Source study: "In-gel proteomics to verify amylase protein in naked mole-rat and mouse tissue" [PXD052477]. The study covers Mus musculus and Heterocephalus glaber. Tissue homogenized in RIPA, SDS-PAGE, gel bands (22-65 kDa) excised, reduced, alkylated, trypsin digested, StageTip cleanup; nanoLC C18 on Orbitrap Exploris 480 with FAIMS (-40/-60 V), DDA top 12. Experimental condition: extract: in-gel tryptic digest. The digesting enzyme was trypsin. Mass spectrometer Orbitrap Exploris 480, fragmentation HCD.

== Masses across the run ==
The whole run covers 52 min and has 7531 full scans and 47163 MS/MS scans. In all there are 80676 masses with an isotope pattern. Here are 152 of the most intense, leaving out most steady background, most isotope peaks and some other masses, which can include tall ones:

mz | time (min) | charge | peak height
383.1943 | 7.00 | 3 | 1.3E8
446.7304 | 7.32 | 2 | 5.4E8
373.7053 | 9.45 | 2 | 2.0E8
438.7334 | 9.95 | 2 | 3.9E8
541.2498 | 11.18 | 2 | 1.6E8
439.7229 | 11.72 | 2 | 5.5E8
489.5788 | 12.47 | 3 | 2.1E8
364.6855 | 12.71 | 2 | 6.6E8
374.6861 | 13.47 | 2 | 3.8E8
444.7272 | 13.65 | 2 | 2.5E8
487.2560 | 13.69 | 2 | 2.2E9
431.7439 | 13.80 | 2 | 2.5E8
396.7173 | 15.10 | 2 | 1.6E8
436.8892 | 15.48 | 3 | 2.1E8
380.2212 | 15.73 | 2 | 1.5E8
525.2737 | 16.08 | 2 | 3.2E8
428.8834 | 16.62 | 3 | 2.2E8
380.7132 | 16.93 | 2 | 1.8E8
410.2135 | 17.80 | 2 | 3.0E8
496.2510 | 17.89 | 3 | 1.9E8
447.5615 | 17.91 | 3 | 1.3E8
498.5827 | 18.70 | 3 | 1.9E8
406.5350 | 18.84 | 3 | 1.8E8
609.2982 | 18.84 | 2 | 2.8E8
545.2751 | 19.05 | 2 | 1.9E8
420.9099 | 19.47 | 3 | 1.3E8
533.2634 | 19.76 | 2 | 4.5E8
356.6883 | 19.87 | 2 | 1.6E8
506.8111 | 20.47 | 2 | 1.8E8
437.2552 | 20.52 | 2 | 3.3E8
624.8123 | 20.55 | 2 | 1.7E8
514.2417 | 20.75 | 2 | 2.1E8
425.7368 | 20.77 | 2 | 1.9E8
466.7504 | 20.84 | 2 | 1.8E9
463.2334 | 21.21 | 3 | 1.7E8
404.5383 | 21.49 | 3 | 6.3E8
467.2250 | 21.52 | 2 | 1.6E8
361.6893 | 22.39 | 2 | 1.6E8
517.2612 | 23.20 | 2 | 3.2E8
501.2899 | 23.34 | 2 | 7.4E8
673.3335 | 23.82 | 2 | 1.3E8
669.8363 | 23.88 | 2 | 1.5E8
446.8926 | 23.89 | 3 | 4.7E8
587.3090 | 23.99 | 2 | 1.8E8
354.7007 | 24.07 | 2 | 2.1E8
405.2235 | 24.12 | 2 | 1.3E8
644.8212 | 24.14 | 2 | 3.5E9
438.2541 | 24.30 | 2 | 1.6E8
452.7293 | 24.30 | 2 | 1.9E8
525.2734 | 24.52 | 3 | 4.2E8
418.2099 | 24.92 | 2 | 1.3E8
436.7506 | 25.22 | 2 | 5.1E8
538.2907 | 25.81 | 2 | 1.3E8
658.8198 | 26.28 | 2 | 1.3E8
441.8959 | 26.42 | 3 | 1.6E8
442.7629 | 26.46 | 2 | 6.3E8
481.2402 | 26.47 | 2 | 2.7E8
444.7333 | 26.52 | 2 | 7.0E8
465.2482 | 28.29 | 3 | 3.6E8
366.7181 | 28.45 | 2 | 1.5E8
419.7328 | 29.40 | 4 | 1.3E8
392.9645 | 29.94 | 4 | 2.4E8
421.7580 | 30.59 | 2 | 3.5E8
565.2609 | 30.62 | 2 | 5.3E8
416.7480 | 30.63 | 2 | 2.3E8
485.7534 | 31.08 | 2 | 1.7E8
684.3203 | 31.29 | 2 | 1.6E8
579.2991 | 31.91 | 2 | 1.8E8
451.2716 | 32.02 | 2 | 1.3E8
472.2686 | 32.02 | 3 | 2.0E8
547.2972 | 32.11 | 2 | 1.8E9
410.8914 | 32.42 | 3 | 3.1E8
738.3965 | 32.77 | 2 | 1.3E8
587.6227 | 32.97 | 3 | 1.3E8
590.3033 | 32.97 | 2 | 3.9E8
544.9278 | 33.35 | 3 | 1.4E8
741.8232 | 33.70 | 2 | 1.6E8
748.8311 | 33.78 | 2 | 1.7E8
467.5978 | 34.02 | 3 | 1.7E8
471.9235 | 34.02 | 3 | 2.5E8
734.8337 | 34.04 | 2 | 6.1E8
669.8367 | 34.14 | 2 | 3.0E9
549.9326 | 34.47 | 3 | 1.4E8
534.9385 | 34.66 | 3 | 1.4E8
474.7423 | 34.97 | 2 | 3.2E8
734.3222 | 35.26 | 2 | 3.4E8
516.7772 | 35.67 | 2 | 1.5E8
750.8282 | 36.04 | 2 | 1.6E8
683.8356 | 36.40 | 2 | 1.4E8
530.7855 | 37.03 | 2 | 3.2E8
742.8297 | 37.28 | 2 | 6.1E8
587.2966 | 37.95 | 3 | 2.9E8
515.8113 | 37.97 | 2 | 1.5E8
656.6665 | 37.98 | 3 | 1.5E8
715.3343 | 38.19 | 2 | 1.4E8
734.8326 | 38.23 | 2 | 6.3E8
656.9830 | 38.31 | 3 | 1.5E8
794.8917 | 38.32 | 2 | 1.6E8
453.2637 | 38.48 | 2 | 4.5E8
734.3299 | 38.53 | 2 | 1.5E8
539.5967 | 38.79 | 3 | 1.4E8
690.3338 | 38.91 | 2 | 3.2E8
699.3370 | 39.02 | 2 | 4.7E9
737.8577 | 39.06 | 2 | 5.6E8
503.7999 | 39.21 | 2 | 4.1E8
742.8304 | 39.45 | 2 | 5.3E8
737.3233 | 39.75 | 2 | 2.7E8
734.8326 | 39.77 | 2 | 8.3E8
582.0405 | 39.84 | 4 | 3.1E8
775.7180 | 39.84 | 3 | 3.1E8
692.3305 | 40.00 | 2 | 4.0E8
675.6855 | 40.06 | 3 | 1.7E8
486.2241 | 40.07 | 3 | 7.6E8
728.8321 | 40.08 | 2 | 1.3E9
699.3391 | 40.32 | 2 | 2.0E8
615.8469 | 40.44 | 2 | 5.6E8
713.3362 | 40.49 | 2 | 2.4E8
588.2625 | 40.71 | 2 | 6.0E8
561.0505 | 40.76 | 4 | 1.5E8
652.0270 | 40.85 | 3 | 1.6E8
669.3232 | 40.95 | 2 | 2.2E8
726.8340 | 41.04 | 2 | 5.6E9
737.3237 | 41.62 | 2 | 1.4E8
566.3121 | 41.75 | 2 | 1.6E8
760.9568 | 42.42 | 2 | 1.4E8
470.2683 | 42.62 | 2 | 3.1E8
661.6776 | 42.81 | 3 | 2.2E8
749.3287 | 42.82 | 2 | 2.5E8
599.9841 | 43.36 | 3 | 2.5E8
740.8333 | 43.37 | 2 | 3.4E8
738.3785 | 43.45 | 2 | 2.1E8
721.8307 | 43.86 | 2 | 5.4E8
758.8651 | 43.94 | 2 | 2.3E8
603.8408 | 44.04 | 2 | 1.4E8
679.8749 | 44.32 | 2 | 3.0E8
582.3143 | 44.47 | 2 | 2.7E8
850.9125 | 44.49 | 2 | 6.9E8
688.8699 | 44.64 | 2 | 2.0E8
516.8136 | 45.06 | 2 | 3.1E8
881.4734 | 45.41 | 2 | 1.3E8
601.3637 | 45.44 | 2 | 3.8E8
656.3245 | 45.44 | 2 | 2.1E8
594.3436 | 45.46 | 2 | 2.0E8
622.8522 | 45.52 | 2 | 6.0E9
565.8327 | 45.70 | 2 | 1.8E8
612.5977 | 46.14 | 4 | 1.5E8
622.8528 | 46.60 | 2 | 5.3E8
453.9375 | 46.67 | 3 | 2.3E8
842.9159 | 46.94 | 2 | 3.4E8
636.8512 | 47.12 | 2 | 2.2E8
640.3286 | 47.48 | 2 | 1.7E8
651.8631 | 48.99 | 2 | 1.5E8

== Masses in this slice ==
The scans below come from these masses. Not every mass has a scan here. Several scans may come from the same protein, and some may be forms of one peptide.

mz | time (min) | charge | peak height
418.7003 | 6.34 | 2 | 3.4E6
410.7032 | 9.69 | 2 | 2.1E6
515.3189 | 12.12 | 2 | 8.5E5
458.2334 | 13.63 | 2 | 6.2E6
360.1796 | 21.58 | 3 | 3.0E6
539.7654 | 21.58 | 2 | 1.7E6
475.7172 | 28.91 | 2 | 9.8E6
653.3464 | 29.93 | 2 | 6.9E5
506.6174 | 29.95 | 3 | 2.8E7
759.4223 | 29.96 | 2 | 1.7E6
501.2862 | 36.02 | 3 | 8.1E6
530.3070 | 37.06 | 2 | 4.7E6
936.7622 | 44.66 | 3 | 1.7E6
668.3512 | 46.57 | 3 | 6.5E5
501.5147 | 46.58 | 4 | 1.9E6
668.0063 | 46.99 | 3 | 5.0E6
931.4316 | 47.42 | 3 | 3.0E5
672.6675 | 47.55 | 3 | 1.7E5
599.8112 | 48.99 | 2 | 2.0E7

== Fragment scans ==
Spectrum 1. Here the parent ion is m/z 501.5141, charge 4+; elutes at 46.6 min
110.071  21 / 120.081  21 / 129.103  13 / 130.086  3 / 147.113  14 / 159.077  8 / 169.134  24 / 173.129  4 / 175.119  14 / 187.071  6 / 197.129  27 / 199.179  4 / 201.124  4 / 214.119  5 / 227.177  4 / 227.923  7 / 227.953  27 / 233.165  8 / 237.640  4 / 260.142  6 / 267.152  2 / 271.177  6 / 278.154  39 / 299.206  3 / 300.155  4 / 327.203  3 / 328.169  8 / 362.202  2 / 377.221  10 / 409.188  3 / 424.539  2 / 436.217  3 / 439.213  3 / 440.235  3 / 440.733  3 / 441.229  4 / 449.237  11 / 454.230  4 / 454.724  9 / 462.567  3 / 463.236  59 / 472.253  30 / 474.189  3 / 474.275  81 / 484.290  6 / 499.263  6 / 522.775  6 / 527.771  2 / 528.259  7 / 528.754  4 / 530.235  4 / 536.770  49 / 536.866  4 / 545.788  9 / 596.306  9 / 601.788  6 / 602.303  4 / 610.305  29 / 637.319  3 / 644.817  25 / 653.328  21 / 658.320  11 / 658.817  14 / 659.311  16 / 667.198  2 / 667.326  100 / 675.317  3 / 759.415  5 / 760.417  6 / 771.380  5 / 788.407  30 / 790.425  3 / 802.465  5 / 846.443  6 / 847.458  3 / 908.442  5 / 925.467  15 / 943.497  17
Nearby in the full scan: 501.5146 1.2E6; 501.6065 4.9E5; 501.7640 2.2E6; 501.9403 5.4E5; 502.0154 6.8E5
Ranked matches:
  QDRFAGLHFFNPVPVMK, 99%
Source protein: Hydroxyacyl-coenzyme A dehydrogenase, mitochondrial (HADH, A0A0P6JGZ3, Heterocephalus glaber)
Peaks accounted for:
m/z 110.071: immonium H
m/z 120.081: immonium F
m/z 129.103: y1-H2O
m/z 130.086: y1-NH3
m/z 147.113: y1
m/z 169.134: int(PV-CO)
m/z 197.129: int(PV)
m/z 237.640: y4++
m/z 260.142: y2-H2O
m/z 278.154: y2
m/z 328.169: int(PVM)
m/z 377.221: y3
m/z 409.188: int(FFN)
m/z 454.230: b8-H2O++
m/z 454.724: b8-NH3++
m/z 463.236: b8++
m/z 474.275: y4
m/z 527.771: b9-H2O++
m/z 528.259: b9-NH3++
m/z 530.235: b4-NH3
m/z 536.770: b9++
m/z 601.788: b10-NH3++
m/z 610.305: b10++
m/z 658.320: b11-H2O++
m/z 658.817: b11-NH3++
m/z 667.326: b11++
m/z 675.317: b6
m/z 771.380: b7-NH3
m/z 788.407: b7
m/z 908.442: b8-NH3
m/z 925.467: b8

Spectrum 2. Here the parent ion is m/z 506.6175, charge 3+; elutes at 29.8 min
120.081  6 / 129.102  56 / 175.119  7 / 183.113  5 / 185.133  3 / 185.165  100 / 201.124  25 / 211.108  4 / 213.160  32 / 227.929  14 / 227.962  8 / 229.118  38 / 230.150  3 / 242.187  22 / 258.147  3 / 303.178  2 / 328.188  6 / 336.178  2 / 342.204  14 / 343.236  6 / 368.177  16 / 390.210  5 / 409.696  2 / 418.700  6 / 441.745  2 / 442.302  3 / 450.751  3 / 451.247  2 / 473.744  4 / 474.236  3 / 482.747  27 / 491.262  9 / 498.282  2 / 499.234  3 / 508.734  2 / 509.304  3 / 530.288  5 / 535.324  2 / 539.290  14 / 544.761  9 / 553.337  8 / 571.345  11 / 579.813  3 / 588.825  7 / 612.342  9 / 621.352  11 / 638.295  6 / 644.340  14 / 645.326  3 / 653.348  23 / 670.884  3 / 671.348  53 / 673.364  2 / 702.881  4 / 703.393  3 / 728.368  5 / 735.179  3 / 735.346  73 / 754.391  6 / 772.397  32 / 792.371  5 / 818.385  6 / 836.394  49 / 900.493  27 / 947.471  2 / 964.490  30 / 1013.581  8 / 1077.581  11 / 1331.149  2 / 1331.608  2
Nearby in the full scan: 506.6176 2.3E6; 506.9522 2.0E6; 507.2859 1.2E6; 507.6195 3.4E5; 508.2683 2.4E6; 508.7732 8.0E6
Ranked matches:
  LVEVIKTPM[+15.9949]TSQR, 99%
Source protein: Hydroxyacyl-coenzyme A dehydrogenase, mitochondrial (HADH, A0A0P6JGZ3, Heterocephalus glaber)
Peaks accounted for:
m/z 175.119: y1
m/z 185.165: a2
m/z 201.124: int(VE-CO)
m/z 211.108: int(VE-H2O)
m/z 213.160: b2
m/z 229.118: int(VE)
m/z 230.150: int(KT)
m/z 242.187: int(IK)
m/z 303.178: y2
m/z 328.188: int(VEV)
m/z 336.178: y6-CH4SO++
m/z 342.204: b3
m/z 343.236: int(IKT)
m/z 368.177: y6++
m/z 390.210: y3
m/z 409.696: y7-H2O++
m/z 418.700: y7++
m/z 442.302: int(VIKT)
m/z 450.751: y8-CH4SO++
m/z 473.744: y8-H2O++
m/z 474.236: y4-NH3
m/z 482.747: y8++
m/z 491.262: y4
m/z 530.288: y9-H2O++
m/z 539.290: y9++
m/z 588.825: y10++
m/z 638.295: y5
m/z 644.340: y11-H2O++
m/z 653.348: y11++
m/z 670.884: y12-CH4SO++
m/z 671.348: y6-CH4SO
m/z 702.881: y12++
m/z 735.346: y6
m/z 772.397: y7-CH4SO
m/z 818.385: y7-H2O
m/z 836.394: y7
m/z 900.493: y8-CH4SO
m/z 947.471: y8-NH3
m/z 964.490: y8
m/z 1013.581: y9-CH4SO
m/z 1077.581: y9

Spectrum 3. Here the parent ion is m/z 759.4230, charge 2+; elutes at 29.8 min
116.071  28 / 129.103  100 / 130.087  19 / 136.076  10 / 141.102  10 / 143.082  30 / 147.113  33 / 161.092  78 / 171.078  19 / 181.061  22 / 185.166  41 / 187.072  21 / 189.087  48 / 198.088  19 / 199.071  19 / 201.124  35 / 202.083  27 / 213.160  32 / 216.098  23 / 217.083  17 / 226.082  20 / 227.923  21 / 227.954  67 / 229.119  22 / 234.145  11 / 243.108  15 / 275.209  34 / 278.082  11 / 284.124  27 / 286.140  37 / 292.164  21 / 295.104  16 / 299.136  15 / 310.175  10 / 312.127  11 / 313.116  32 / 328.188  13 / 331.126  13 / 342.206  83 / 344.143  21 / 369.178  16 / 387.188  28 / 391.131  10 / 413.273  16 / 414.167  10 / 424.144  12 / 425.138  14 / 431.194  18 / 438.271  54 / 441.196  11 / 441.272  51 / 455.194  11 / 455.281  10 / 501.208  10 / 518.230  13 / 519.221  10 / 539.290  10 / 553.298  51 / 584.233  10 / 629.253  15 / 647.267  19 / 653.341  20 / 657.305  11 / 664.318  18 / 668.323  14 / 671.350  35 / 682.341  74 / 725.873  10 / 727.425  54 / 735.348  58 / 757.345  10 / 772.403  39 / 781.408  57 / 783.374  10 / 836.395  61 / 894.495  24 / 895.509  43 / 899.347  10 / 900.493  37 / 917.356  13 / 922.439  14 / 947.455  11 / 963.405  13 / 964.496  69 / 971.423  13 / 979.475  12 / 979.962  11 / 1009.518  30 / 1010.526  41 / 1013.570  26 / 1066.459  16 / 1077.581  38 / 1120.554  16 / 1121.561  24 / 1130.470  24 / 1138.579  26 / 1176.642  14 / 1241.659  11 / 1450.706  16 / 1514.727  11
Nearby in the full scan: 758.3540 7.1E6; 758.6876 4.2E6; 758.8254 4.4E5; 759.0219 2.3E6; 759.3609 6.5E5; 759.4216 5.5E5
The same neutral mass as scan 2, at another charge and at about the same time. Recurring here: scan 2's b2, b3, y6, y7, y8, y9, y9++ and y11++.
Ranked matches:
  LVEVIKTPM[+15.9949]TSQR, 99%
Source protein: Hydroxyacyl-coenzyme A dehydrogenase, mitochondrial (HADH, A0A0P6JGZ3, Heterocephalus glaber)
Peaks accounted for:
m/z 185.166: a2
m/z 213.160: b2
m/z 342.206: b3
m/z 441.272: b4
m/z 539.290: y9++
m/z 653.341: y11++
m/z 671.350: y6-CH4SO
m/z 727.425: precursor-CH4SO++
m/z 735.348: y6
m/z 836.395: y7
m/z 900.493: y8-CH4SO
m/z 947.455: y8-NH3
m/z 964.496: y8
m/z 1013.570: y9-CH4SO
m/z 1077.581: y9
m/z 1176.642: y10
Apparently also in the isolation window: TSQNSELNNM[+15.9949]QDLVEDYKK (3+), giving y1 147.113, b2 189.087, y2 275.209, y3 438.271, y4 553.298, b6 647.267, y5 682.341, y6 781.408, y7 894.495, y8 1009.518

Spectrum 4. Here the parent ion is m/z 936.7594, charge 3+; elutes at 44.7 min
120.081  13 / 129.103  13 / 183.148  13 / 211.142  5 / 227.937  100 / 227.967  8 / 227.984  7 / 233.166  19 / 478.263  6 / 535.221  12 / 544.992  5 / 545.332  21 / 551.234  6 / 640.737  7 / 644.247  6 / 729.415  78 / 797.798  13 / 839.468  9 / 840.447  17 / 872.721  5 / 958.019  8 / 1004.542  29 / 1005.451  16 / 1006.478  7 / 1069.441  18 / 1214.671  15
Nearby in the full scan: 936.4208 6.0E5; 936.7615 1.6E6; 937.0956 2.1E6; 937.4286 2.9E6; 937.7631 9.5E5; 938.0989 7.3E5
Ranked matches:
  FIM[+15.9949]DGWHDM[+15.9949]DAENPLFQPSPTLSK, 60%
  other, 40%
Source protein: Hydroxyacyl-coenzyme A dehydrogenase, mitochondrial (HADH, A0A0P6JGZ3, Heterocephalus glaber), if the peptide is right
Peaks accounted for:
m/z 120.081: immonium F
m/z 129.103: y1-H2O
m/z 183.148: int(PL-CO)
m/z 211.142: int(PL)
m/z 233.166: a2
m/z 545.332: y5
m/z 640.737: b10++
m/z 729.415: y7
m/z 797.798: b13++
m/z 839.468: y8-H2O
m/z 840.447: y8-NH3
m/z 1004.542: y9
m/z 1214.671: y11

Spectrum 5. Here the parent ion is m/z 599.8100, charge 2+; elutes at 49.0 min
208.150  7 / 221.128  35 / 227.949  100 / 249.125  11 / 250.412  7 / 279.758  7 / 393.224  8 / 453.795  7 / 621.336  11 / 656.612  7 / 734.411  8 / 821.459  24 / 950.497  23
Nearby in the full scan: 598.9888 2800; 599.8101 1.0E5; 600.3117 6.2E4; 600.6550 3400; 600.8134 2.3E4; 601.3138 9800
Ranked matches:
  TFESLLDFAR, 99%
Source protein: Hydroxyacyl-coenzyme A dehydrogenase, mitochondrial (HADH, A0A0P6JGZ3, Heterocephalus glaber)
Peaks accounted for:
m/z 221.128: a2
m/z 249.125: b2
m/z 393.224: y3
m/z 621.336: y5
m/z 734.411: y6
m/z 821.459: y7
m/z 950.497: y8

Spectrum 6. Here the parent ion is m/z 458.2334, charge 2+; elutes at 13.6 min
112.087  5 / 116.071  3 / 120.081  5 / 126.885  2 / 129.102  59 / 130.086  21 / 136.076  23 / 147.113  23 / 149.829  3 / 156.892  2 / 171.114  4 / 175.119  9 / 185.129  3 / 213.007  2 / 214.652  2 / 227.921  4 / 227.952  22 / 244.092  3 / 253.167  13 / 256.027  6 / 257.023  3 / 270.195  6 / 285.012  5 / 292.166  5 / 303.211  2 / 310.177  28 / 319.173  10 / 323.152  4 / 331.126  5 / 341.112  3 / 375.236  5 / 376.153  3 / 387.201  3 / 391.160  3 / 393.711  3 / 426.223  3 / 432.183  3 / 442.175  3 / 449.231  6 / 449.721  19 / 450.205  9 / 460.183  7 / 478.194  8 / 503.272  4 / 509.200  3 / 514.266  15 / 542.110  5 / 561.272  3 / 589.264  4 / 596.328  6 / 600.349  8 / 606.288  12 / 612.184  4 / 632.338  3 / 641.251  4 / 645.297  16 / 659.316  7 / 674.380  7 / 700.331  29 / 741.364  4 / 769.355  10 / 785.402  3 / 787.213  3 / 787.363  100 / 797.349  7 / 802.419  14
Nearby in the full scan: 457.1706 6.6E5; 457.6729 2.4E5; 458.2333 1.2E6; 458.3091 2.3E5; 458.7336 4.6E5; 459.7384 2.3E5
Ranked matches:
  KSGEGFYK, 95%
Source protein: Hydroxyacyl-coenzyme A dehydrogenase, mitochondrial (HADH, A0A0P6JGZ3, Heterocephalus glaber)
Peaks accounted for:
m/z 120.081: immonium F
m/z 129.102: y1-H2O
m/z 130.086: y1-NH3
m/z 136.076: immonium Y
m/z 147.113: y1
m/z 244.092: int(GEG)
m/z 292.166: y2-H2O
m/z 310.177: y2
m/z 331.126: int(SGEG)
m/z 391.160: int(GEGF)
m/z 449.231: precursor-H2O++
m/z 449.721: precursor-NH3++
m/z 514.266: y4
m/z 589.264: b6-NH3
m/z 606.288: b6
m/z 700.331: y6
m/z 769.355: b7
m/z 787.363: y7

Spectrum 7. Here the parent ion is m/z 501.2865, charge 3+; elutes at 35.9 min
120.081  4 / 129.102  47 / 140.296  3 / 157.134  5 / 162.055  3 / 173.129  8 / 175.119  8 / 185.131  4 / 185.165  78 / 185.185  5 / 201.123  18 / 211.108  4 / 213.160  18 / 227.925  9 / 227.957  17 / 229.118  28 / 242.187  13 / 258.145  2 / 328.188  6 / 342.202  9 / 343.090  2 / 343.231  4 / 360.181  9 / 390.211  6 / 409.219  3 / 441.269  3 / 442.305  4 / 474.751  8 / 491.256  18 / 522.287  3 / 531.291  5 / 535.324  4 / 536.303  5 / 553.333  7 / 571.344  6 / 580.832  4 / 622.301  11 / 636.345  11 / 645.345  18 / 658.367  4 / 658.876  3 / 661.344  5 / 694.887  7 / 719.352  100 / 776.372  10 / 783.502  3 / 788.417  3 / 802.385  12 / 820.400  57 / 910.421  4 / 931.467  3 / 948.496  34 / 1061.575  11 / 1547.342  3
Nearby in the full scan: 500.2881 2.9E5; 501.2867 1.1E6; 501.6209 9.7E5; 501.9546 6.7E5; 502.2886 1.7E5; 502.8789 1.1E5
Compared with scan 2, this peptide measures about 15.99 Da lighter. Shared peaks include that scan's b2, b3, y1, y3 and y4. Moved by the same mass, divided by the ion's charge: scan 2's y5 to 622.301, y6 to 719.352, y6++ to 360.181, y7 to 820.400, y8 to 948.496.
Ranked matches:
  LVEVIKTPMTSQR, 99%
Source protein: Hydroxyacyl-coenzyme A dehydrogenase, mitochondrial (HADH, A0A0P6JGZ3, Heterocephalus glaber)
Peaks accounted for:
m/z 175.119: y1
m/z 185.165: a2
m/z 201.123: int(VE-CO)
m/z 211.108: int(VE-H2O)
m/z 213.160: b2
m/z 229.118: int(VE)
m/z 242.187: int(IK)
m/z 328.188: int(VEV)
m/z 342.202: b3
m/z 360.181: y6++
m/z 390.211: y3
m/z 441.269: b4
m/z 442.305: int(VIKT)
m/z 474.751: y8++
m/z 491.256: y4
m/z 522.287: y9-H2O++
m/z 531.291: y9++
m/z 580.832: y10++
m/z 622.301: y5
m/z 636.345: y11-H2O++
m/z 645.345: y11++
m/z 694.887: y12++
m/z 719.352: y6
m/z 783.502: b7
m/z 802.385: y7-H2O
m/z 820.400: y7
m/z 931.467: y8-NH3
m/z 948.496: y8
m/z 1061.575: y9

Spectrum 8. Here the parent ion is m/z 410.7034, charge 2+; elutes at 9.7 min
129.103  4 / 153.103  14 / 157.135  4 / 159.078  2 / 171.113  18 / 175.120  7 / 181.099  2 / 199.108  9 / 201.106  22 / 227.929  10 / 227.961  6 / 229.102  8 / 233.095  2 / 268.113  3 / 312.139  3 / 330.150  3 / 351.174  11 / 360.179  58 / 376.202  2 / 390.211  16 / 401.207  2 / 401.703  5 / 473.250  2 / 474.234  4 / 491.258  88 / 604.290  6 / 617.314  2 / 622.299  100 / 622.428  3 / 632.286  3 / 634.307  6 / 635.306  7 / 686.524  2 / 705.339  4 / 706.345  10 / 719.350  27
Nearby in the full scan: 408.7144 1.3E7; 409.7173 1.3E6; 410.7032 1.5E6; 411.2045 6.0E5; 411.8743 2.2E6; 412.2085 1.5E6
Compared with scan 7, this peptide measures about 681.45 Da lighter. Recurring here: scan 7's y1, y3, y4, y5, y6 and y6++.
Ranked matches:
  TPMTSQR, 99%
Source protein: Hydroxyacyl-coenzyme A dehydrogenase, mitochondrial (HADH, A0A0P6JGZ3, Heterocephalus glaber)
Peaks accounted for:
m/z 171.113: a2
m/z 175.120: y1
m/z 181.099: b2-H2O
m/z 199.108: b2
m/z 201.106: int(PM-CO)
m/z 229.102: int(PM)
m/z 233.095: int(MT)
m/z 312.139: b3-H2O
m/z 330.150: b3
m/z 351.174: y6-H2O++
m/z 360.179: y6++
m/z 390.211: y3
m/z 401.703: precursor-H2O++
m/z 473.250: y4-H2O
m/z 474.234: y4-NH3
m/z 491.258: y4
m/z 604.290: y5-H2O
m/z 622.299: y5
m/z 719.350: y6

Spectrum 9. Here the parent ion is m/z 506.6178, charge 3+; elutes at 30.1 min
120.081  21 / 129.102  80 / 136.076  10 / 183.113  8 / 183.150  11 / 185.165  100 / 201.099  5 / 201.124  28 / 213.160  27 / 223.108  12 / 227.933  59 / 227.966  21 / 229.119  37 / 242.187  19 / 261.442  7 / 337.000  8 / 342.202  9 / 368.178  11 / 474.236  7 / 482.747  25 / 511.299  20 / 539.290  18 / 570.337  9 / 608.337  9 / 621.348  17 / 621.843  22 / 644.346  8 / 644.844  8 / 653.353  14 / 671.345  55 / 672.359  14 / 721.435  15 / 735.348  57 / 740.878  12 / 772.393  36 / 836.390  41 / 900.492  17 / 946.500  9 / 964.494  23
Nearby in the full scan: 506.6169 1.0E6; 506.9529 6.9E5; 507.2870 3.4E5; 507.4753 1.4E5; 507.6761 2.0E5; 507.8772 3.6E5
The same neutral mass as scan 3, in a different charge state and at about the same time. Recurring here: that scan's b2, b3, y6, y7, y8, y9++ and y11++.
Ranked matches:
  LVEVIKTPM[+15.9949]TSQR, 99%
Source protein: Hydroxyacyl-coenzyme A dehydrogenase, mitochondrial (HADH, A0A0P6JGZ3, Heterocephalus glaber)
Peaks accounted for:
m/z 185.165: a2
m/z 201.124: int(VE-CO)
m/z 213.160: b2
m/z 229.119: int(VE)
m/z 242.187: int(IK)
m/z 342.202: b3
m/z 368.178: y6++
m/z 474.236: y4-NH3
m/z 482.747: y8++
m/z 539.290: y9++
m/z 608.337: b11++
m/z 621.348: y11-CH4SO++
m/z 644.346: y11-H2O++
m/z 644.844: y11-NH3++
m/z 653.353: y11++
m/z 671.345: y6-CH4SO
m/z 672.359: b12++
m/z 735.348: y6
m/z 772.393: y7-CH4SO
m/z 836.390: y7
m/z 900.492: y8-CH4SO
m/z 964.494: y8

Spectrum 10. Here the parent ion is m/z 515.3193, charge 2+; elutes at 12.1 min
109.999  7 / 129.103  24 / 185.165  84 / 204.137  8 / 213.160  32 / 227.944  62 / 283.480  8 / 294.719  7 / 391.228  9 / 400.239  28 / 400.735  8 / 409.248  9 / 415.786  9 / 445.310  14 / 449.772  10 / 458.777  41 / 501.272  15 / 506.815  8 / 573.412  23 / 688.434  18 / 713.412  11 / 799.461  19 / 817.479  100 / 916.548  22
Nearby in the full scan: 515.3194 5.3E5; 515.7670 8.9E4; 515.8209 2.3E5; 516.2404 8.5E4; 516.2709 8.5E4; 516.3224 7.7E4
Ranked matches:
  LVEDKKLGK, 99%
Source protein: Hydroxyacyl-coenzyme A dehydrogenase, mitochondrial (HADH, A0A0P6JGZ3, Heterocephalus glaber)
Peaks accounted for:
m/z 129.103: y1-H2O
m/z 185.165: a2
m/z 204.137: y2
m/z 213.160: b2
m/z 400.239: y7-H2O++
m/z 400.735: y7-NH3++
m/z 409.248: y7++
m/z 445.310: y4
m/z 449.772: y8-H2O++
m/z 458.777: y8++
m/z 506.815: precursor-NH3++
m/z 573.412: y5
m/z 688.434: y6
m/z 713.412: b6
m/z 799.461: y7-H2O
m/z 817.479: y7
m/z 916.548: y8

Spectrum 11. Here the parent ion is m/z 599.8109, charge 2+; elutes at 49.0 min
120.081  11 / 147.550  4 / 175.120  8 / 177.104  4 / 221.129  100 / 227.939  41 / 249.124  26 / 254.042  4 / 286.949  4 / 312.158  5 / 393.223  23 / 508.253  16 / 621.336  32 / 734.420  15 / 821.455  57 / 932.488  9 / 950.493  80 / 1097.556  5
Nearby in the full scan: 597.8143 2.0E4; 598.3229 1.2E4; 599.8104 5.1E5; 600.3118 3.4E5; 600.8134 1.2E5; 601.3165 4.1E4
Same precursor as scan 5 and at about the same time. The peaks in common include that scan's b2, y3, y5, y6, y7 and y8.
Ranked matches:
  TFESLLDFAR, 99%
Source protein: Hydroxyacyl-coenzyme A dehydrogenase, mitochondrial (HADH, A0A0P6JGZ3, Heterocephalus glaber)
Peaks accounted for:
m/z 120.081: immonium F
m/z 175.120: y1
m/z 221.129: a2
m/z 249.124: b2
m/z 393.223: y3
m/z 508.253: y4
m/z 621.336: y5
m/z 734.420: y6
m/z 821.455: y7
m/z 932.488: y8-H2O
m/z 950.493: y8
m/z 1097.556: y9

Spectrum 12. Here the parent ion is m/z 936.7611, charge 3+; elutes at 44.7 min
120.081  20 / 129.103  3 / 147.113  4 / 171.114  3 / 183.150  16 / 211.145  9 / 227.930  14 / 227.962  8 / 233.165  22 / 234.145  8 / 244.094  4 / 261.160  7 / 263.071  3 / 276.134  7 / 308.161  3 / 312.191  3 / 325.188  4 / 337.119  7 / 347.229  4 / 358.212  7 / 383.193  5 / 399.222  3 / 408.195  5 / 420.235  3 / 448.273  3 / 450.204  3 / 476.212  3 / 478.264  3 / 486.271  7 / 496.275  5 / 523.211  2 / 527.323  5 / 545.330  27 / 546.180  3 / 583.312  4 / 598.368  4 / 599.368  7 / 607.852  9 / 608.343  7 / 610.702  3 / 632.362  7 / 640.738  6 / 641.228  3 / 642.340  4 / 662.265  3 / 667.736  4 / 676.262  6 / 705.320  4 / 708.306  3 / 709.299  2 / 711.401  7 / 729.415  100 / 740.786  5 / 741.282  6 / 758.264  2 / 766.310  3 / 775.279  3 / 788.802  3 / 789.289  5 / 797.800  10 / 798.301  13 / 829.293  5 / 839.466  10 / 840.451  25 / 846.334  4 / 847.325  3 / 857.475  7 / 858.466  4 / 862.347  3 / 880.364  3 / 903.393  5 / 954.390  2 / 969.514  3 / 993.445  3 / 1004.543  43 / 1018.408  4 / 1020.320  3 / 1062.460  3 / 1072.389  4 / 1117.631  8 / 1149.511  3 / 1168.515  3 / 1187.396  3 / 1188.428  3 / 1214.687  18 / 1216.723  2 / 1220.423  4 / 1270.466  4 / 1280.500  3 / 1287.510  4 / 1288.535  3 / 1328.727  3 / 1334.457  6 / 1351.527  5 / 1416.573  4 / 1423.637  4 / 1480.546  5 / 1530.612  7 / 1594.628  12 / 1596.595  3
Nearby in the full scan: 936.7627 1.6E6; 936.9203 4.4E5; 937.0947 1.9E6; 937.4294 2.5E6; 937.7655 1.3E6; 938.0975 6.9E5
Ranked matches:
  FIM[+15.9949]DGWHDM[+15.9949]DAENPLFQPSPTLSK, 99%
Source protein: Hydroxyacyl-coenzyme A dehydrogenase, mitochondrial (HADH, A0A0P6JGZ3, Heterocephalus glaber)
Peaks accounted for:
m/z 120.081: immonium F
m/z 129.103: y1-H2O
m/z 147.113: y1
m/z 183.150: int(PL-CO)
m/z 211.145: int(PL)
m/z 233.165: a2
m/z 234.145: y2
m/z 244.094: int(EN)
m/z 261.160: b2
m/z 263.071: int(M[+15.9949]D)
m/z 276.134: int(FQ)
m/z 312.191: int(PTL)
m/z 325.188: int(NPL)
m/z 347.229: y3
m/z 358.212: int(PLF)
m/z 383.193: int(PSPT)
m/z 399.222: int(SPTL)
m/z 408.195: b3
m/z 420.235: y8-H2O++
m/z 448.273: y4
m/z 486.271: int(PLFQ)
m/z 496.275: int(PSPTL)
m/z 527.323: y5-H2O
m/z 545.330: y5
m/z 583.312: int(PSPTLS)
m/z 607.852: y11++
m/z 632.362: y6
m/z 640.738: b10++
m/z 676.262: b11++
m/z 711.401: y7-H2O
m/z 729.415: y7
m/z 740.786: b12++
m/z 741.282: b12++ isotope
m/z 766.310: b6
m/z 788.802: b13-H2O++
m/z 789.289: b13-NH3++
m/z 797.800: b13++
m/z 798.301: b13++ isotope
m/z 839.466: y8-H2O
m/z 840.451: y8-NH3
m/z 846.334: b14++
m/z 857.475: y8
m/z 903.393: b7
m/z 1004.543: y9
m/z 1018.408: b8
m/z 1117.631: y10
m/z 1214.687: y11
m/z 1287.510: b11-CH4SO
m/z 1328.727: y12
m/z 1351.527: b11
m/z 1480.546: b12

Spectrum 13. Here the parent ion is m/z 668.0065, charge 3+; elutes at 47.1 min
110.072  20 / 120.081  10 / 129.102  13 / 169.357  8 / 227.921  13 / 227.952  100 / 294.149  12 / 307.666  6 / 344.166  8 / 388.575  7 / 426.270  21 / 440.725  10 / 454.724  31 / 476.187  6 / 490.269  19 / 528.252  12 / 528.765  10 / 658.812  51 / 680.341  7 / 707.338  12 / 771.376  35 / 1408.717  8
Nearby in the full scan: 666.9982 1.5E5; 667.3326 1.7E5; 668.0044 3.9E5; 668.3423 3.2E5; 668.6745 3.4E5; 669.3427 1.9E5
Ranked matches:
  [-17.0265]-QDRFAGLHFFNPVPVM[+15.9949]K, 90%
Source protein: Hydroxyacyl-coenzyme A dehydrogenase, mitochondrial (HADH, A0A0P6JGZ3, Heterocephalus glaber)
Peaks accounted for:
m/z 110.072: immonium H
m/z 120.081: immonium F
m/z 129.102: y1-H2O
m/z 294.149: y2
m/z 344.166: int(PVM[+15.9949])
m/z 426.270: y4-CH4SO
m/z 454.724: b8++
m/z 490.269: y4
m/z 528.252: b9++
m/z 658.812: b11++
m/z 707.338: b12++
m/z 771.376: b7

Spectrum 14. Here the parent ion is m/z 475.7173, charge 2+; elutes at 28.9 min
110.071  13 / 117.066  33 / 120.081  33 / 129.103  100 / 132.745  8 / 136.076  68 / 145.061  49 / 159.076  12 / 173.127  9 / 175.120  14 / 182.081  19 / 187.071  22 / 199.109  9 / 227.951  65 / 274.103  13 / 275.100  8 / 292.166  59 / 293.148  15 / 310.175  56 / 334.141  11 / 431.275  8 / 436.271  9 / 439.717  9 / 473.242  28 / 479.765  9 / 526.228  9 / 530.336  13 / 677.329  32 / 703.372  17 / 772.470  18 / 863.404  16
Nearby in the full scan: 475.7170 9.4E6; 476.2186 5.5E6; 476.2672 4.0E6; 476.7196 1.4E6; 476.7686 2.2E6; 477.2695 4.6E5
Ranked matches:
  SGEGFYKY, 99%
Source protein: Hydroxyacyl-coenzyme A dehydrogenase, mitochondrial (HADH, A0A0P6JGZ3, Heterocephalus glaber)
Peaks accounted for:
m/z 117.066: a2
m/z 120.081: immonium F
m/z 136.076: immonium Y
m/z 145.061: b2
m/z 159.076: int(GE-CO)
m/z 182.081: y1
m/z 187.071: int(GE)
m/z 274.103: b3
m/z 292.166: y2-H2O
m/z 293.148: y2-NH3
m/z 310.175: y2
m/z 334.141: int(EGF)
m/z 473.242: y3
m/z 677.329: y5

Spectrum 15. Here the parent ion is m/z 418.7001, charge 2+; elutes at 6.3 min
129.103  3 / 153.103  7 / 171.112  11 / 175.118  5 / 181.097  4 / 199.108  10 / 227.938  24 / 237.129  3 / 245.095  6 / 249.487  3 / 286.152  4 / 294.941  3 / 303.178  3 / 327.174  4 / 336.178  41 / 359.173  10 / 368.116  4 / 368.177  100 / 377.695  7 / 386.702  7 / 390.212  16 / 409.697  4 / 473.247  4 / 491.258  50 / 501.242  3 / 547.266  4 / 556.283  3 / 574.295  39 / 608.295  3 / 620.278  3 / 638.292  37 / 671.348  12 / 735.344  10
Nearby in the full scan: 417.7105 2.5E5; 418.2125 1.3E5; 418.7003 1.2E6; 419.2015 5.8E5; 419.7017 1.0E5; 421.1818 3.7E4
Relative to scan 8, the neutral mass is about 15.99 Da heavier. Recurring here: that scan's b2, y1, y3 and y4. Moved by the same mass, divided by the ion's charge: that scan's y5 to 638.292, y6 to 735.344, y6++ to 368.177.
Ranked matches:
  TPM[+15.9949]TSQR, 99%
Source protein: Hydroxyacyl-coenzyme A dehydrogenase, mitochondrial (HADH, A0A0P6JGZ3, Heterocephalus glaber)
Peaks accounted for:
m/z 171.112: a2
m/z 175.118: y1
m/z 181.097: b2-H2O
m/z 199.108: b2
m/z 237.129: y4-H2O++
m/z 245.095: int(PM[+15.9949])
m/z 286.152: y2-NH3
m/z 303.178: y2
m/z 336.178: y6-CH4SO++
m/z 359.173: y6-H2O++
m/z 368.177: y6++
m/z 386.702: precursor-CH4SO++
m/z 390.212: y3
m/z 409.697: precursor-H2O++
m/z 473.247: y4-H2O
m/z 491.258: y4
m/z 574.295: y5-CH4SO
m/z 620.278: y5-H2O
m/z 638.292: y5
m/z 671.348: y6-CH4SO
m/z 735.344: y6

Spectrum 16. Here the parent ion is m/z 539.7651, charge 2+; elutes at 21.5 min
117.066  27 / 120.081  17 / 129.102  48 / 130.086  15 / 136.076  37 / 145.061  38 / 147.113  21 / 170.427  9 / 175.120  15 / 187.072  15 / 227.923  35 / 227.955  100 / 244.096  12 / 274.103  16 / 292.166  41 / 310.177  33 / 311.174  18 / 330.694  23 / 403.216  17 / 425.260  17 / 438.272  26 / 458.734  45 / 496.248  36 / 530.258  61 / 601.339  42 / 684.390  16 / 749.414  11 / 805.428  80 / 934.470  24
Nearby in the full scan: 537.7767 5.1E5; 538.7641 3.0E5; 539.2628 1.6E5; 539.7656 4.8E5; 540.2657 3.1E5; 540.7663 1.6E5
Relative to scan 14, this peptide measures about 128.10 Da heavier. Shared peaks include that scan's b2 and b3. Shifted by that mass: scan 14's y1 to 310.177 (y2 here), y2 to 438.272 (y3 here), y3 to 601.339 (y4 here), y5 to 805.428 (y6 here).
Ranked matches:
  SGEGFYKYK, 99%
Source protein: Hydroxyacyl-coenzyme A dehydrogenase, mitochondrial (HADH, A0A0P6JGZ3, Heterocephalus glaber)
Peaks accounted for:
m/z 117.066: a2
m/z 120.081: immonium F
m/z 129.102: y1-H2O
m/z 130.086: y1-NH3
m/z 136.076: immonium Y
m/z 145.061: b2
m/z 147.113: y1
m/z 187.072: int(GE)
m/z 244.096: int(GEG)
m/z 274.103: b3
m/z 292.166: y2-H2O
m/z 310.177: y2
m/z 403.216: y6++
m/z 438.272: y3
m/z 458.734: y7-H2O++
m/z 496.248: y8++
m/z 601.339: y4
m/z 805.428: y6
m/z 934.470: y7

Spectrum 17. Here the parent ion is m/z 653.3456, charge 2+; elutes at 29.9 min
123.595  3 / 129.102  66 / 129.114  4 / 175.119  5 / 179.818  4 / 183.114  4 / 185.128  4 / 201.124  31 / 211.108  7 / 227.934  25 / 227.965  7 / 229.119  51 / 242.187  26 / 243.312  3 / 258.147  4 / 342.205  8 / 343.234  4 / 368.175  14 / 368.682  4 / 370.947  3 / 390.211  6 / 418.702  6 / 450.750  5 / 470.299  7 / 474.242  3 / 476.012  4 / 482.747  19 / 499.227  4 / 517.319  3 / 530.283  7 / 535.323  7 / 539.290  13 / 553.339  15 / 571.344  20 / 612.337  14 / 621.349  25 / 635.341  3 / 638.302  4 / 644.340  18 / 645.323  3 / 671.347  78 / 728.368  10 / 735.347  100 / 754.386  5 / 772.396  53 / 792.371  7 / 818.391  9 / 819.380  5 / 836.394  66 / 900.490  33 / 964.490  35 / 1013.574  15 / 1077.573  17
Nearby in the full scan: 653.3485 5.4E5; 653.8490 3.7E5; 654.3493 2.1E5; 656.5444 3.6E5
Compared with scan 2, the neutral mass is about 212.15 Da lighter. The two peak together, so the shorter may have broken off the longer in the ion source. The peaks in common include scan 2's y6, y6++, y7, y7++, y8, y8++, y9 and y9++.
Ranked matches:
  EVIKTPM[+15.9949]TSQR, 99%
Source protein: Hydroxyacyl-coenzyme A dehydrogenase, mitochondrial (HADH, A0A0P6JGZ3, Heterocephalus glaber)
Peaks accounted for:
m/z 129.114: immonium R
m/z 175.119: y1
m/z 201.124: a2
m/z 211.108: b2-H2O
m/z 229.119: b2
m/z 242.187: int(IK)
m/z 342.205: b3
m/z 343.234: int(IKT)
m/z 368.175: y6++
m/z 390.211: y3
m/z 418.702: y7++
m/z 450.750: y8-CH4SO++
m/z 470.299: b4
m/z 474.242: int(KTPM[+15.9949])
m/z 482.747: y8++
m/z 530.283: y9-H2O++
m/z 539.290: y9++
m/z 553.339: b5-H2O
m/z 571.344: b5
m/z 621.349: precursor-CH4SO++
m/z 644.340: precursor-H2O++
m/z 671.347: y6-CH4SO
m/z 735.347: y6
m/z 772.396: y7-CH4SO
m/z 818.391: y7-H2O
m/z 836.394: y7
m/z 900.490: y8-CH4SO
m/z 964.490: y8
m/z 1013.574: y9-CH4SO
m/z 1077.573: y9

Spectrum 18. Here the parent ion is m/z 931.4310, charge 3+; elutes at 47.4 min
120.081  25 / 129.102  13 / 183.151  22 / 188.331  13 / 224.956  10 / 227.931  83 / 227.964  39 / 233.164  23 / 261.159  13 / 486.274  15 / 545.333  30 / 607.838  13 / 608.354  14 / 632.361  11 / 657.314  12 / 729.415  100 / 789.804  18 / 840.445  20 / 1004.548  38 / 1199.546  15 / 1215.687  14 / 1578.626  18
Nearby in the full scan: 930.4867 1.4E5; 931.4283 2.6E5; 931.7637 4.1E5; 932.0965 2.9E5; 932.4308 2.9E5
Ranked matches:
  FIMDGWHDM[+15.9949]DAENPLFQPSPTLSK, 45%
  FIM[+15.9949]DGWHDMDAENPLFQPSPTLSK, 45%
Source protein: Hydroxyacyl-coenzyme A dehydrogenase, mitochondrial (HADH, A0A0P6JGZ3, Heterocephalus glaber)
Peaks accounted for, assuming the first:
m/z 120.081: immonium F
m/z 129.102: y1-H2O
m/z 233.164: a2
m/z 261.159: b2
m/z 486.274: int(PLFQ)
m/z 545.333: y5
m/z 607.838: y11++
m/z 632.361: y6
m/z 729.415: y7
m/z 789.804: b13++
m/z 840.445: y8-NH3
m/z 1004.548: y9
m/z 1578.626: b13

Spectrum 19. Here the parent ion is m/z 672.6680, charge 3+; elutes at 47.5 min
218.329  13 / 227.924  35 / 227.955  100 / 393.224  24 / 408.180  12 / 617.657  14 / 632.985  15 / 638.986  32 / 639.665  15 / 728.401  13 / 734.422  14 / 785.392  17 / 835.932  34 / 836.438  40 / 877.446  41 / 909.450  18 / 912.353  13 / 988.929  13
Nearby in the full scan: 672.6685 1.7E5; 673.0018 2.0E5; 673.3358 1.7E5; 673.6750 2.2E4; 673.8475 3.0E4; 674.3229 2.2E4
Ranked matches:
  TPM[+15.9949]TSQRTFESLLDFAR, 90%
Source protein: Hydroxyacyl-coenzyme A dehydrogenase, mitochondrial (HADH, A0A0P6JGZ3, Heterocephalus glaber)
Peaks accounted for:
m/z 393.224: y3
m/z 638.986: y16+++
m/z 734.422: y6
m/z 835.932: y14++
m/z 836.438: y14++ isotope
m/z 877.446: y15-CH4SO++
m/z 909.450: y15++

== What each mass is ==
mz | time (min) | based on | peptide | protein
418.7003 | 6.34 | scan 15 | TPM[+15.9949]TSQR | HADH
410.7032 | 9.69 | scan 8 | TPMTSQR | HADH
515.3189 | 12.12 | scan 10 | LVEDKKLGK | HADH
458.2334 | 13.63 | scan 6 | KSGEGFYK | HADH
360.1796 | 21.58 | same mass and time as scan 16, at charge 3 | SGEGFYKYK | HADH
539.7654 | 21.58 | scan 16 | SGEGFYKYK | HADH
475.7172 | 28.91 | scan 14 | SGEGFYKY | HADH
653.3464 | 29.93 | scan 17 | EVIKTPM[+15.9949]TSQR | HADH
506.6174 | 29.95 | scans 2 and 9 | LVEVIKTPM[+15.9949]TSQR | HADH
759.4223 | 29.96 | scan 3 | LVEVIKTPM[+15.9949]TSQR | HADH
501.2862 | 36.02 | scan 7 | LVEVIKTPMTSQR | HADH
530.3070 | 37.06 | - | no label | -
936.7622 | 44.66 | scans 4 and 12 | FIM[+15.9949]DGWHDM[+15.9949]DAENPLFQPSPTLSK | HADH
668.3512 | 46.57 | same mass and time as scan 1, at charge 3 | QDRFAGLHFFNPVPVMK | HADH
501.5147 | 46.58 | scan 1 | QDRFAGLHFFNPVPVMK | HADH
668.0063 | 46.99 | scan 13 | [-17.0265]-QDRFAGLHFFNPVPVM[+15.9949]K | HADH
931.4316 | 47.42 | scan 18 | FIMDGWHDM[+15.9949]DAENPLFQPSPTLSK (site uncertain) | HADH
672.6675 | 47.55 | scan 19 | TPM[+15.9949]TSQRTFESLLDFAR | HADH
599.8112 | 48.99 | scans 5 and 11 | TFESLLDFAR | HADH

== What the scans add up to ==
- Scans 1, 2, 3, 5, 6, 7, 8, 9, 10, 11, 12, 13, 14, 15, 16, 17, 18 and 19: 11 peptides of Hydroxyacyl-coenzyme A dehydrogenase, mitochondrial (HADH, A0A0P6JGZ3, Heterocephalus glaber). These scans cover residues 163-202 and 272-314 of its 314 residues. Scan 4 may belong here too.